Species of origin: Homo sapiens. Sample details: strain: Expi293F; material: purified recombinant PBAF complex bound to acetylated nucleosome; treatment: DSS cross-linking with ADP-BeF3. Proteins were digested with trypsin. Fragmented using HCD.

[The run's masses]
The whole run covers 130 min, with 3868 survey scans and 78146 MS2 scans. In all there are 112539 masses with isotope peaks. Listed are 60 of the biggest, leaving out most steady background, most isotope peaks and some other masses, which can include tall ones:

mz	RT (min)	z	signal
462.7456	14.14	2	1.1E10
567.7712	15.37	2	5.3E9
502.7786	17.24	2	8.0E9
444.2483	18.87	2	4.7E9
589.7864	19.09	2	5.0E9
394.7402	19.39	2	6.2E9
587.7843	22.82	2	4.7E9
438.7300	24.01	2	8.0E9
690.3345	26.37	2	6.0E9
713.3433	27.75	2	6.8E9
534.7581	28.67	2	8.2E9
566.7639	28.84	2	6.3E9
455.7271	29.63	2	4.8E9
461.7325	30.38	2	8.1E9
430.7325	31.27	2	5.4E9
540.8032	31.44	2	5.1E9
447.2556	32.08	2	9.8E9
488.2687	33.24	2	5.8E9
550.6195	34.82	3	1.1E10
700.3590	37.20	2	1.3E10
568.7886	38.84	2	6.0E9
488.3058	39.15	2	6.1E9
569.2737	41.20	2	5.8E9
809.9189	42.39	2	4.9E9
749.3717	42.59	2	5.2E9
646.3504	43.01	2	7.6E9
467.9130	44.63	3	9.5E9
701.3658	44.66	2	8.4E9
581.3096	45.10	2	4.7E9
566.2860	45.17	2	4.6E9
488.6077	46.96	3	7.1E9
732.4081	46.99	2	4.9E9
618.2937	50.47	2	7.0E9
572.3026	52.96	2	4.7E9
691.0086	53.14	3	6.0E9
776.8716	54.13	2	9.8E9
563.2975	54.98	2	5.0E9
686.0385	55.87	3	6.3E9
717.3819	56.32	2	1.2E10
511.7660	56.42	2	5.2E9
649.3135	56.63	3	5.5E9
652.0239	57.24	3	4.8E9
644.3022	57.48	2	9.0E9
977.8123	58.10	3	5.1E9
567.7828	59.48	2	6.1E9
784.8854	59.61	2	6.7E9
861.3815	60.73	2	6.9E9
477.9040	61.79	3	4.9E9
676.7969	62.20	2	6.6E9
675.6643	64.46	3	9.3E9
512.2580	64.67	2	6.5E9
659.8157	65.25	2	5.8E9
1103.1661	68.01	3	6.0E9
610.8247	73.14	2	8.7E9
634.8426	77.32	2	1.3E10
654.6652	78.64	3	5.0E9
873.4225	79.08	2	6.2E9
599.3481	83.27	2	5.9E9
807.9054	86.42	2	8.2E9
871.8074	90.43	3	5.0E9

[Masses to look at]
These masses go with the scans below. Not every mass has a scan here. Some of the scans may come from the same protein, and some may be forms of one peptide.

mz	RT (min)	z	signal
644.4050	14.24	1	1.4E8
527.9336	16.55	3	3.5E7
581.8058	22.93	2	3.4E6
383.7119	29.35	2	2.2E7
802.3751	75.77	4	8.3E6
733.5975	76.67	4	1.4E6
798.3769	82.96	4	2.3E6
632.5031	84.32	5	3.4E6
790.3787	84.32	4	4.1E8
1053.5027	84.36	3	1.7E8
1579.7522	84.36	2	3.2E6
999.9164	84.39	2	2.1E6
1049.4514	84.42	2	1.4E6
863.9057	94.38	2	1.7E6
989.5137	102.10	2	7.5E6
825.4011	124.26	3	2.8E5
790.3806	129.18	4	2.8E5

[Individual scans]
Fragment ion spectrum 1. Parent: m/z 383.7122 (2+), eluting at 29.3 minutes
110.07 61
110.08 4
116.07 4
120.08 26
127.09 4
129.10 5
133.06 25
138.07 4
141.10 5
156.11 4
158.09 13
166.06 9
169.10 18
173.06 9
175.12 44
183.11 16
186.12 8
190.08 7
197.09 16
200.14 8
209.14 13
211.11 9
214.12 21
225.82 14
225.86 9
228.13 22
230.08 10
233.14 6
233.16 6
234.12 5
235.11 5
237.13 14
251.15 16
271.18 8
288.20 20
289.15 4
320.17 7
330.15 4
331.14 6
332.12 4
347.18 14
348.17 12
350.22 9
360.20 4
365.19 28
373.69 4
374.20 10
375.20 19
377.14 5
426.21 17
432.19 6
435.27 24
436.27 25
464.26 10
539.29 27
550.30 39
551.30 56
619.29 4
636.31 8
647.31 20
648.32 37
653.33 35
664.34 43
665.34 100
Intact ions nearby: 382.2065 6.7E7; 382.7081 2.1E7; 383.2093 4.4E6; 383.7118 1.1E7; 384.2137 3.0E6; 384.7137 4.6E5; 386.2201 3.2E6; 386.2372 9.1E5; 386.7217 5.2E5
Plausible peptides:
1. LNIHVGN - 0.99
From: SWI/SNF-related matrix-associated actin-dependent regulator of chromatin subfamily B member 1 (SMARCB1, Q12824)
Peak annotations: 110.07 immonium H, 133.06 y1, 173.06 y2-NH3, 190.08 y2, 200.14 a2, 211.11 b2-NH3, 228.13 b2, 289.15 y3, 350.22 IHV internal, 365.19 NIH internal, 375.20 prec-NH3++, 426.21 y4, 464.26 NIHV internal, 539.29 y5, 636.31 y6-NH3, 653.33 y6

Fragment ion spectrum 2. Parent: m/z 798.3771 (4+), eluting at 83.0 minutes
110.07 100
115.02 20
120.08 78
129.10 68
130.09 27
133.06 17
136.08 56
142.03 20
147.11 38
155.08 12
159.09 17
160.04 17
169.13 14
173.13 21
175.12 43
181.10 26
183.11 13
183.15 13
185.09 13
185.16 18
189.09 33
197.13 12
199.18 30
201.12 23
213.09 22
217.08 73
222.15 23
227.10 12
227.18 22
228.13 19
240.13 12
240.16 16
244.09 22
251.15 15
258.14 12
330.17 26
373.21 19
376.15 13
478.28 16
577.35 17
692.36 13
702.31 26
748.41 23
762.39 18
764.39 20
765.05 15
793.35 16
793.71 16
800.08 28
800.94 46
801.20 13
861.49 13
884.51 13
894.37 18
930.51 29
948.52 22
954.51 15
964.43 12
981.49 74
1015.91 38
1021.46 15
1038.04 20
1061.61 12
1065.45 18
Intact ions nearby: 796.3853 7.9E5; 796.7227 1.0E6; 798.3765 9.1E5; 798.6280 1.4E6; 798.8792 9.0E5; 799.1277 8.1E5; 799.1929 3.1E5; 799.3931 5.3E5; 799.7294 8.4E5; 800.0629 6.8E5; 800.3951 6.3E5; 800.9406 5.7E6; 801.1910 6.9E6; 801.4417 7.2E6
Plausible peptides:
1. LNIHVGNISLVDQFEWDM[+31.9898]SEKENSPEK - 0.20
2. LNIHVGNISLVDQFEW[+31.9898]DMSEKENSPEK - 0.15
3. something else - 0.65
Too few site-determining ions to place the modification firmly.
From: SWI/SNF-related matrix-associated actin-dependent regulator of chromatin subfamily B member 1 (SMARCB1, Q12824), if the peptide is right
Peak annotations for the first candidate: 110.07 immonium H, 120.08 immonium F, 129.10 y1-H2O, 130.09 y1-NH3, 147.11 y1, 159.09 immonium W, 228.13 b2, 258.14 y2-H2O, 373.21 y3, 478.28 b4, 577.35 b5, 748.41 b7, 861.49 b8, 894.37 y14++, 930.51 b9-H2O, 948.52 b9, 1015.91 y16++, 1061.61 b10, 1065.45 y17++

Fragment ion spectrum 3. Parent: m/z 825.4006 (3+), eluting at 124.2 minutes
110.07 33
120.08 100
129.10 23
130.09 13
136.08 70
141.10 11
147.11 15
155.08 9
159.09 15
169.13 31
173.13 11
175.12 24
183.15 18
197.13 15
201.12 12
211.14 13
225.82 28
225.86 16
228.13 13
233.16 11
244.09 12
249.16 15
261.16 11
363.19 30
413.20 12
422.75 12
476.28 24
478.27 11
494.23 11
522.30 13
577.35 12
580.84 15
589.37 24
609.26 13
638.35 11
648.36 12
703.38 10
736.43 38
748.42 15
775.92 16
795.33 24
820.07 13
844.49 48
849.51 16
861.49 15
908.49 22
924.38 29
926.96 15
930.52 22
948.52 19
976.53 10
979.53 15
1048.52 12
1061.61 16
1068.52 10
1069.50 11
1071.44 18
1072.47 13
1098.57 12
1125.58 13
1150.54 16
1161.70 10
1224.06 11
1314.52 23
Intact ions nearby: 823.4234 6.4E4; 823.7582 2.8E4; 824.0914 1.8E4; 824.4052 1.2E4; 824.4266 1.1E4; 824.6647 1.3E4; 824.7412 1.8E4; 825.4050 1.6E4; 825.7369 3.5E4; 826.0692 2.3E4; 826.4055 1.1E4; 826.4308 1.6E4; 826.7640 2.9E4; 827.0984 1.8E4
Plausible peptides:
1. LNIHVGNISLVDQFEWDMSEK - 0.99
From: SWI/SNF-related matrix-associated actin-dependent regulator of chromatin subfamily B member 1 (SMARCB1, Q12824)
Peak annotations: 110.07 immonium H, 120.08 immonium F, 129.10 y1-H2O, 130.09 y1-NH3, 147.11 y1, 159.09 immonium W, 173.13 IS-CO internal, 201.12 IS internal, 228.13 b2, 244.09 DQ internal, 363.19 y3, 478.27 b4, 494.23 y4, 522.30 b10-H2O++, 577.35 b5, 580.84 b11++, 609.26 y5, 638.35 b12++, 748.42 b7, 775.92 b14++, 795.33 y6, 861.49 b8, 924.38 y7, 930.52 b9-H2O, 948.52 b9, 1061.61 b10, 1071.44 y8, 1314.52 y10

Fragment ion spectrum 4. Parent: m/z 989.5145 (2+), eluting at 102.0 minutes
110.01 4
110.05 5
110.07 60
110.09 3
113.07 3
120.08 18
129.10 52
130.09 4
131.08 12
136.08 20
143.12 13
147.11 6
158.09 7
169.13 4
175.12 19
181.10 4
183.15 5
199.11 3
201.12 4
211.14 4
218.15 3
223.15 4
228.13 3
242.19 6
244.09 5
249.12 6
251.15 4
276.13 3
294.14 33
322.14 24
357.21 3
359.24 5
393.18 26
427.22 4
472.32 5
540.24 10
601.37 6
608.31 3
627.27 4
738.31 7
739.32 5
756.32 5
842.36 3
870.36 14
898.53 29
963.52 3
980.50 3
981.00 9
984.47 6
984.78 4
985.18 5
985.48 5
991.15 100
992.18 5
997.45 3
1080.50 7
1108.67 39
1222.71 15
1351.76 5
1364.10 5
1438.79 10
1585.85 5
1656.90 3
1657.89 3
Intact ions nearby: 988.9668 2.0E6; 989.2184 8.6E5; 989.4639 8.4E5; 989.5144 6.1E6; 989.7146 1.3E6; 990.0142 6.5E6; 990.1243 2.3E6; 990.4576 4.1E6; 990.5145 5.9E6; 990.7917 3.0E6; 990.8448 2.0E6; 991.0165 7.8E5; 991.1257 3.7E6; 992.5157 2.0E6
Plausible peptides:
1. [+57.0215]-TYAFSENPLPTVEIAIR - 0.60
2. something else - 0.40
From: SWI/SNF-related matrix-associated actin-dependent regulator of chromatin subfamily B member 1 (SMARCB1, Q12824), if the peptide is right
Peak annotations: 120.08 immonium F, 131.08 a1, 136.08 immonium Y, 158.09 y1-NH3, 175.12 y1, 181.10 PT-H2O internal, 183.15 PL-CO internal, 199.11 PT internal, 201.12 TV internal, 211.14 PL internal, 244.09 EN internal, 294.14 a2, 322.14 b2, 359.24 y3, 393.18 b3, 427.22 PTVE internal, 472.32 y4, 540.24 b4, 601.37 y5, 627.27 b5, 738.31 b6-H2O, 756.32 b6, 842.36 a7, 870.36 b7, 898.53 y8, 981.00 prec-NH3++, 1080.50 b9, 1108.67 y10, 1222.71 y11, 1351.76 y12, 1438.79 y13, 1585.85 y14, 1656.90 y15

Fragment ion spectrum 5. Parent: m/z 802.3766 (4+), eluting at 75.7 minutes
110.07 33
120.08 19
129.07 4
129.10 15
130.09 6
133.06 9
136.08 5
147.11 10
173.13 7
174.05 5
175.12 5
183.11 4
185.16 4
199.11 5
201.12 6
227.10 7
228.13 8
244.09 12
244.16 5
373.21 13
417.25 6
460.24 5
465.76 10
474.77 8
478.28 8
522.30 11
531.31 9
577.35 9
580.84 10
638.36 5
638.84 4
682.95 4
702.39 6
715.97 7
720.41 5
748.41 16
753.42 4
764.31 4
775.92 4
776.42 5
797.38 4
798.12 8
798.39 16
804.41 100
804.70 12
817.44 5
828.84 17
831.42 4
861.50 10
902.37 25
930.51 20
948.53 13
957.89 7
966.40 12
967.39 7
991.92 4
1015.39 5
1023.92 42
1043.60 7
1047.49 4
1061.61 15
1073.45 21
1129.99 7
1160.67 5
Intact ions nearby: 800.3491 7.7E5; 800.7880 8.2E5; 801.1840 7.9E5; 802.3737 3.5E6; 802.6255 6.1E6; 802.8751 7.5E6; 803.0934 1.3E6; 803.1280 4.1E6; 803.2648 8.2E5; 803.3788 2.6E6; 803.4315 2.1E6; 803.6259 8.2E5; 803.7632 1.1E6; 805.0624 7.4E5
Against scan 3, the neutral mass is about 732.30 Da heavier. Recurring here: that scan's b7, b8, b9, b10, b11++, b12++, b14++ and y1.
Plausible peptides:
1. LNIHVGNISLVDQFEW[+31.9898]DM[+15.9949]SEKENSPEK - 0.85
2. something else - 0.15
From: SWI/SNF-related matrix-associated actin-dependent regulator of chromatin subfamily B member 1 (SMARCB1, Q12824)
Peak annotations: 110.07 immonium H, 120.08 immonium F, 129.10 y1-H2O, 130.09 y1-NH3, 147.11 y1, 173.13 IS-CO internal, 183.11 IS-H2O internal, 201.12 IS internal, 228.13 b2, 244.09 DQ internal, 373.21 y3, 460.24 y4, 465.76 b9-H2O++, 474.77 b9++, 478.28 b4, 522.30 b10-H2O++, 531.31 b10++, 577.35 b5, 580.84 b11++, 638.36 b12++, 682.95 y16+++, 702.39 b13++, 715.97 y17+++, 720.41 a7, 748.41 b7, 764.31 y12++, 775.92 b14++, 776.42 b14++ 13C, 798.12 prec-NH3++++, 828.84 y13++, 831.42 y7, 861.50 b8, 902.37 y14++, 930.51 b9-H2O, 948.53 b9, 957.89 y15-NH3++, 966.40 y15++, 991.92 y16-CH4SO++, 1015.39 y16-NH3++, 1023.92 y16++, 1043.60 b10-H2O, 1047.49 y9, 1061.61 b10, 1073.45 y17++, 1129.99 y18++, 1160.67 b11

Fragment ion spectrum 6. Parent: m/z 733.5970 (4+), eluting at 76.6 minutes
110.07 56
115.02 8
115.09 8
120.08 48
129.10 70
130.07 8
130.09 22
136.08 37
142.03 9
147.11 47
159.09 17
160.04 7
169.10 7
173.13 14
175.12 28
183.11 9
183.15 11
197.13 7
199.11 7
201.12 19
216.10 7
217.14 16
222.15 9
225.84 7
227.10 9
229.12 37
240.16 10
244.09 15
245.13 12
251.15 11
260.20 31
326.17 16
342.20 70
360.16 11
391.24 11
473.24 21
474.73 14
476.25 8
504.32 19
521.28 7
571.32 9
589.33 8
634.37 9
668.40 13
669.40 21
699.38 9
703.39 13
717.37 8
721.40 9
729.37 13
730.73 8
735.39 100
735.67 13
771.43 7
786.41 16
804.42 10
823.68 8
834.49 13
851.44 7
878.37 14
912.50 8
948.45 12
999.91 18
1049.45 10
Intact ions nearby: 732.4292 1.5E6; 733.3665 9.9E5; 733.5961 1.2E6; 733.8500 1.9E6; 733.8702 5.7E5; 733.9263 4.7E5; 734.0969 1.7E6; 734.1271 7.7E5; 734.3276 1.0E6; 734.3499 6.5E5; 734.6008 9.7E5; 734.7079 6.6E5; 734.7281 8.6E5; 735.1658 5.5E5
Plausible peptides:
1. IHVGNISLVDQFEWDMSEKENSPEK - 0.90
From: SWI/SNF-related matrix-associated actin-dependent regulator of chromatin subfamily B member 1 (SMARCB1, Q12824)
Peak annotations: 110.07 immonium H, 120.08 immonium F, 129.10 y1-H2O, 130.07 y2-NH3++, 130.09 y1-NH3, 147.11 y1, 159.09 immonium W, 251.15 b2, 521.28 b5, 634.37 b6, 703.39 b7-H2O, 721.40 b7, 834.49 b8, 878.37 y14++, 999.91 y16++, 1049.45 y17++

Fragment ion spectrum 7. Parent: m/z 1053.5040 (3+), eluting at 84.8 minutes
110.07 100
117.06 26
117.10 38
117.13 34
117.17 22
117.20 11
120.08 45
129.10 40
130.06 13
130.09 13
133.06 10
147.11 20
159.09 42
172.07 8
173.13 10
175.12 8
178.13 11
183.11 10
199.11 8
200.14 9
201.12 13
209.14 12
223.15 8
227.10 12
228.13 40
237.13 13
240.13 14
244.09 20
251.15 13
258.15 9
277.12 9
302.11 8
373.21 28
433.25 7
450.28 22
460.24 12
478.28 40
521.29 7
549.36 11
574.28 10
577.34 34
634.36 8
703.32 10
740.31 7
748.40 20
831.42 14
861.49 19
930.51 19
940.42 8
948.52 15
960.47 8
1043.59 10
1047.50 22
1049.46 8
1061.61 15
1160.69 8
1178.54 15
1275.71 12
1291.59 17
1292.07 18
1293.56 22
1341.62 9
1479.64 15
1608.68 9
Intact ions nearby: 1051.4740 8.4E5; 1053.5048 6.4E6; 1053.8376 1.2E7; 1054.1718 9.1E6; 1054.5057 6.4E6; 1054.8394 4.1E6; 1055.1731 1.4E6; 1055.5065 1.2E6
Compared with scan 6, this peptide measures about 227.13 Da heavier. Shared peaks include scan 6's y1 and y17++. Shifted by that mass: scan 6's b2 to 478.28 (b4 here), b5 to 748.40 (b7 here), b6 to 861.49 (b8 here), b7 to 948.52 (b9 here), b8 to 1061.61 (b10 here).
Plausible peptides:
1. LNIHVGNISLVDQFEWDMSEKENSPEK - 0.99
From: SWI/SNF-related matrix-associated actin-dependent regulator of chromatin subfamily B member 1 (SMARCB1, Q12824)
Peak annotations: 110.07 immonium H, 120.08 immonium F, 129.10 y1-H2O, 130.09 y1-NH3, 147.11 y1, 159.09 immonium W, 172.07 GN internal, 173.13 IS-CO internal, 183.11 IS-H2O internal, 199.11 PE-CO internal, 200.14 a2, 201.12 IS internal, 209.14 HV-CO internal, 223.15 IH-CO internal, 227.10 PE internal, 228.13 b2, 237.13 HV internal, 244.09 DQ internal, 251.15 IH internal, 258.15 y2-H2O, 277.12 FE internal, 302.11 WD internal, 373.21 y3, 450.28 a4, 460.24 y4, 478.28 b4, 574.28 y5, 577.34 b5, 634.36 b6, 703.32 y6, 740.31 y12++, 748.40 b7, 831.42 y7, 861.49 b8, 930.51 b9-H2O, 948.52 b9, 960.47 y8, 1043.59 b10-H2O, 1047.50 y9, 1049.46 y17++, 1061.61 b10, 1160.69 b11, 1178.54 y10, 1275.71 b12, 1291.59 y22++, 1293.56 y11, 1341.62 b23-NH3++, 1479.64 y12, 1608.68 y13

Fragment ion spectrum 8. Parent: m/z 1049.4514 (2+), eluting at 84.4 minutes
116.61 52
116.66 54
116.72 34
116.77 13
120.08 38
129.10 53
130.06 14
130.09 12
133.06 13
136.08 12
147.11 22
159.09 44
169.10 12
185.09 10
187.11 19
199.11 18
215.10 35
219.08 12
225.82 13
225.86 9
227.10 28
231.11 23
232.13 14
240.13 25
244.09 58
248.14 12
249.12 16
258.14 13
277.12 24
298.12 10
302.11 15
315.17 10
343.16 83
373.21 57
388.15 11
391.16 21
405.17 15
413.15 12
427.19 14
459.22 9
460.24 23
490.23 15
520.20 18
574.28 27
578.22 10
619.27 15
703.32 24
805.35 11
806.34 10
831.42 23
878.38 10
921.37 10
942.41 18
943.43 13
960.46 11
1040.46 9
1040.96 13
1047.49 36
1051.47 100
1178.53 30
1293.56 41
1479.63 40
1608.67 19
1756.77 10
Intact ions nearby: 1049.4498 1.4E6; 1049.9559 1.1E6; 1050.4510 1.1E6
Against scan 7, this peptide measures about 1060.60 Da lighter. Shared peaks include scan 7's y6, y7, y8, y9, y10, y11, y12 and y13. Shifted by that mass: scan 7's b12 to 215.10 (b2 here).
Plausible peptides:
1. VDQFEWDMSEKENSPEK - 0.99
From: SWI/SNF-related matrix-associated actin-dependent regulator of chromatin subfamily B member 1 (SMARCB1, Q12824)
Peak annotations: 120.08 immonium F, 129.10 y1-H2O, 130.09 y1-NH3, 147.11 y1, 159.09 immonium W, 185.09 SP internal, 187.11 a2, 199.11 PE-CO internal, 215.10 b2, 219.08 MS internal, 227.10 PE internal, 244.09 DQ internal, 249.12 FE-CO internal, 258.14 y2-H2O, 277.12 FE internal, 302.11 WD internal, 315.17 a3, 343.16 b3, 373.21 y3, 391.16 DQF internal, 405.17 QFE internal, 459.22 KENS internal, 460.24 y4, 490.23 b4, 520.20 DQFE internal, 574.28 y5, 578.22 FEWD internal, 619.27 b5, 703.32 y6, 805.35 b6, 831.42 y7, 878.38 y14++, 942.41 y15++, 943.43 y8-NH3, 960.46 y8, 1040.46 prec-H2O++, 1040.96 prec-H2O++ 13C, 1047.49 y9, 1178.53 y10, 1293.56 y11, 1479.63 y12, 1608.67 y13

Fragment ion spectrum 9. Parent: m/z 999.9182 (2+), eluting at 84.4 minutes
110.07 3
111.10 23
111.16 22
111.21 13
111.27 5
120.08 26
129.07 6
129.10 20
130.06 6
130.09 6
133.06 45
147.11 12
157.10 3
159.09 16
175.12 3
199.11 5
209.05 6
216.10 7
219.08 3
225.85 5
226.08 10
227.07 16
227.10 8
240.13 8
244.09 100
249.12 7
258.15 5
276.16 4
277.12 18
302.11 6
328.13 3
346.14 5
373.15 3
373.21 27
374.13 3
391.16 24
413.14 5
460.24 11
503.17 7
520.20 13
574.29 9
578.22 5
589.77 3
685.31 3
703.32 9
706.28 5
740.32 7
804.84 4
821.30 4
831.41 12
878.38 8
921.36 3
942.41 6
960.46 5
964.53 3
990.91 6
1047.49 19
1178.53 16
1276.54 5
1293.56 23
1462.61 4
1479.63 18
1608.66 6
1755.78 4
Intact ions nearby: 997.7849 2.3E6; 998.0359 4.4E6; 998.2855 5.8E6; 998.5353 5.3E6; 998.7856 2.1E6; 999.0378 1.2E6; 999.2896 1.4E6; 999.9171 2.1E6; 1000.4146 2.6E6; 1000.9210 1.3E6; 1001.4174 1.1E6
Relative to scan 8, this peptide measures about 99.07 Da lighter. Recurring here: that scan's y8, y9, y10, y11, y12, y13, y14++ and y15++. Shifted by that mass: scan 8's b3 to 244.09 (b2 here), b4 to 391.16 (b3 here), b5 to 520.20 (b4 here), b6 to 706.28 (b5 here).
Plausible peptides:
1. DQFEWDMSEKENSPEK - 0.99
From: SWI/SNF-related matrix-associated actin-dependent regulator of chromatin subfamily B member 1 (SMARCB1, Q12824)
Peak annotations: 120.08 immonium F, 129.10 y1-H2O, 130.09 y1-NH3, 147.11 y1, 159.09 immonium W, 199.11 PE-CO internal, 216.10 a2, 219.08 MS internal, 226.08 b2-H2O, 227.07 b2-NH3, 227.10 PE internal, 244.09 b2, 249.12 FE-CO internal, 258.15 y2-H2O, 277.12 FE internal, 302.11 WD internal, 373.15 b3-H2O, 373.21 y3, 374.13 b3-NH3, 391.16 b3, 460.24 y4, 503.17 b4-NH3, 520.20 b4, 574.29 y5, 578.22 FEWD internal, 589.77 y10++, 685.31 y6-H2O, 703.32 y6, 706.28 b5, 740.32 y12++, 804.84 y13++, 821.30 b6, 831.41 y7, 878.38 y14++, 942.41 y15++, 960.46 y8, 990.91 prec-H2O++, 1047.49 y9, 1178.53 y10, 1276.54 y11-NH3, 1293.56 y11, 1462.61 y12-NH3, 1479.63 y12, 1608.66 y13

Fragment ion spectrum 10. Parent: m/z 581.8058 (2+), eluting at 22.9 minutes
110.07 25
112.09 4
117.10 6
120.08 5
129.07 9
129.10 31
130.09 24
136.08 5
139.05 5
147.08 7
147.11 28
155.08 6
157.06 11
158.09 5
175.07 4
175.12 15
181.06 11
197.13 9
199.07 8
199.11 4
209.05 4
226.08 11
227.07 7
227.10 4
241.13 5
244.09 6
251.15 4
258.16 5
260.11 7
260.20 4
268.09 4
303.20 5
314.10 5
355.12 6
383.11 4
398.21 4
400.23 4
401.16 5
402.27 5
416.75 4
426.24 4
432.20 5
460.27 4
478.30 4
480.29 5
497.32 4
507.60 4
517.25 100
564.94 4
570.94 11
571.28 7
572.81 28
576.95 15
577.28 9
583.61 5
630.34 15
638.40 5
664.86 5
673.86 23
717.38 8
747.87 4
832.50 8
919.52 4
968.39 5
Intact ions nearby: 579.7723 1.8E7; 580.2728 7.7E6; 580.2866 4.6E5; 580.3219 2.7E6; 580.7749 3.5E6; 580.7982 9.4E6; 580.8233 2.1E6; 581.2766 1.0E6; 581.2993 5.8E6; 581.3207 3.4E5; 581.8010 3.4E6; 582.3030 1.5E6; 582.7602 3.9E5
Plausible peptides:
1. ENSPEKFALK - 0.99
From: SWI/SNF-related matrix-associated actin-dependent regulator of chromatin subfamily B member 1 (SMARCB1, Q12824)
Peak annotations: 120.08 immonium F, 129.10 y1-H2O, 130.09 y1-NH3, 147.11 y1, 226.08 b2-H2O, 227.07 b2-NH3, 244.09 b2, 260.20 y2, 314.10 b3-NH3, 416.75 y7++, 460.27 y8++, 478.30 y4, 572.81 prec-H2O++, 832.50 y7, 919.52 y8

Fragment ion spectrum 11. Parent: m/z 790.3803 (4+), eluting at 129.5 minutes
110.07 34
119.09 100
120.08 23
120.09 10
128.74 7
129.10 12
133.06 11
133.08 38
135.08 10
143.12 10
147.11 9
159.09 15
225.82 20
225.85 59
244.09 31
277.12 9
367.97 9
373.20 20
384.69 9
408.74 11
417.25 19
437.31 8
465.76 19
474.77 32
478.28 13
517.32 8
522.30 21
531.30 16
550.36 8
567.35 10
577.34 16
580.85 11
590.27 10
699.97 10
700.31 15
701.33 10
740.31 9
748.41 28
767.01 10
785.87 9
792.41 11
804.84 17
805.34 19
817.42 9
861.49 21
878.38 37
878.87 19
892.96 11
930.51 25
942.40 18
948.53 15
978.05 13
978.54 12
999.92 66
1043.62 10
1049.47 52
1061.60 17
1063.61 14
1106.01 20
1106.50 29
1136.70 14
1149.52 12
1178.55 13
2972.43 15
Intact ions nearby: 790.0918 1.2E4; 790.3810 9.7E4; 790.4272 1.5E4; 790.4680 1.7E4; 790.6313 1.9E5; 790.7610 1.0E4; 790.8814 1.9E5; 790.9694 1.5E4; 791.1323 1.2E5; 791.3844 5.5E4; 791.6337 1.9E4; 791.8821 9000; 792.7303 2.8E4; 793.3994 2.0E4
The same neutral mass as scan 7, in a different charge state, but 45 min later. Recurring here: that scan's b8, b9, b10, y1, y3, y10, y12++ and y17++.
Plausible peptides:
1. LNIHVGNISLVDQFEWDMSEKENSPEK - 0.99
From: SWI/SNF-related matrix-associated actin-dependent regulator of chromatin subfamily B member 1 (SMARCB1, Q12824)
Peak annotations: 110.07 immonium H, 120.08 immonium F, 129.10 y1-H2O, 147.11 y1, 159.09 immonium W, 244.09 DQ internal, 277.12 FE internal, 373.20 y3, 465.76 b9-H2O++, 474.77 b9++, 478.28 b4, 522.30 b10-H2O++, 531.30 b10++, 577.34 b5, 580.85 b11++, 699.97 y17+++, 700.31 y17+++ 13C, 740.31 y12++, 748.41 b7, 785.87 prec-H2O++++, 804.84 y13++, 805.34 y13++ 13C, 861.49 b8, 878.38 y14++, 930.51 b9-H2O, 942.40 y15++, 948.53 b9, 999.92 y16++, 1049.47 y17++, 1061.60 b10, 1106.01 y18++, 1149.52 y19++, 1178.55 y10

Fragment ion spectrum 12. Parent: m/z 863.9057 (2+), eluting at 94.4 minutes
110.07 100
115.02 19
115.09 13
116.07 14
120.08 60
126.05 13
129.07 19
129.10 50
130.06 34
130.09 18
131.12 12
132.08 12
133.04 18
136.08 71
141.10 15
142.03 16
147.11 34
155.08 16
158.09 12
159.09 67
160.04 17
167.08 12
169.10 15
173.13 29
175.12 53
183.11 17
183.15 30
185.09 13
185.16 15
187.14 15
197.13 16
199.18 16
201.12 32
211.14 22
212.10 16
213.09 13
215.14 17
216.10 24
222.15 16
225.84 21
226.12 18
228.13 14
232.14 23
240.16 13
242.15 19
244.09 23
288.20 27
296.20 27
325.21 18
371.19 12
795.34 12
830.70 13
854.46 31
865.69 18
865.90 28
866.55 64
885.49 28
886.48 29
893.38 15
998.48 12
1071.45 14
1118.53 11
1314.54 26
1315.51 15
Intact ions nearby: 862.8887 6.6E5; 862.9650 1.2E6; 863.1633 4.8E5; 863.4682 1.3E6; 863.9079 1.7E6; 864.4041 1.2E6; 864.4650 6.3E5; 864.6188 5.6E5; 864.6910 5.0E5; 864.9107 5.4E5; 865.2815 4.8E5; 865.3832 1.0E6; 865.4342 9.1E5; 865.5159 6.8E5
Compared with scan 3, this peptide measures about 747.38 Da lighter. The peaks in common include scan 3's y1, y6, y8 and y10.
Plausible peptides:
1. ISLVDQFEWDMSEK - 0.65
2. something else - 0.35
From: SWI/SNF-related matrix-associated actin-dependent regulator of chromatin subfamily B member 1 (SMARCB1, Q12824), if the peptide is right
Peak annotations: 120.08 immonium F, 129.10 y1-H2O, 130.09 y1-NH3, 147.11 y1, 159.09 immonium W, 173.13 a2, 183.11 b2-H2O, 201.12 b2, 296.20 b3-H2O, 795.34 y6, 1071.45 y8, 1314.54 y10

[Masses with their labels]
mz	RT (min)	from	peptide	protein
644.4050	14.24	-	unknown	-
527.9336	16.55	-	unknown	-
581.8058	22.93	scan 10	ENSPEKFALK	SMARCB1
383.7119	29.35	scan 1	LNIHVGN	SMARCB1
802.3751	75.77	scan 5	LNIHVGNISLVDQFEW[+31.9898]DM[+15.9949]SEKENSPEK	SMARCB1
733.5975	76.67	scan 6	IHVGNISLVDQFEWDMSEKENSPEK	SMARCB1
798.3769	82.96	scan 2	LNIHVGNISLVDQFEWDM[+31.9898]SEKENSPEK (only a guess)	SMARCB1, if the peptide is right
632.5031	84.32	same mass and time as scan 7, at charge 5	LNIHVGNISLVDQFEWDMSEKENSPEK	SMARCB1
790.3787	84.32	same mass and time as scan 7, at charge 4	LNIHVGNISLVDQFEWDMSEKENSPEK	SMARCB1
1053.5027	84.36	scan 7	LNIHVGNISLVDQFEWDMSEKENSPEK	SMARCB1
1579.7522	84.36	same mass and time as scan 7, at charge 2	LNIHVGNISLVDQFEWDMSEKENSPEK	SMARCB1
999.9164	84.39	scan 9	DQFEWDMSEKENSPEK	SMARCB1
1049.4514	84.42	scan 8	VDQFEWDMSEKENSPEK	SMARCB1
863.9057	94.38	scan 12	ISLVDQFEWDMSEK (uncertain)	SMARCB1, if the peptide is right
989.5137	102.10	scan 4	[+57.0215]-TYAFSENPLPTVEIAIR (uncertain)	SMARCB1, if the peptide is right
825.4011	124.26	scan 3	LNIHVGNISLVDQFEWDMSEK	SMARCB1
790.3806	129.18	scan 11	LNIHVGNISLVDQFEWDMSEKENSPEK	SMARCB1

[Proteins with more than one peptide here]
- Scans 1, 3, 5, 6, 7, 8, 9, 10 and 11: 7 peptides of SWI/SNF-related matrix-associated actin-dependent regulator of chromatin subfamily B member 1 (SMARCB1, Q12824). These scans cover residues 266-296 of its 385 residues. Scans 2, 4 and 12 may belong here too.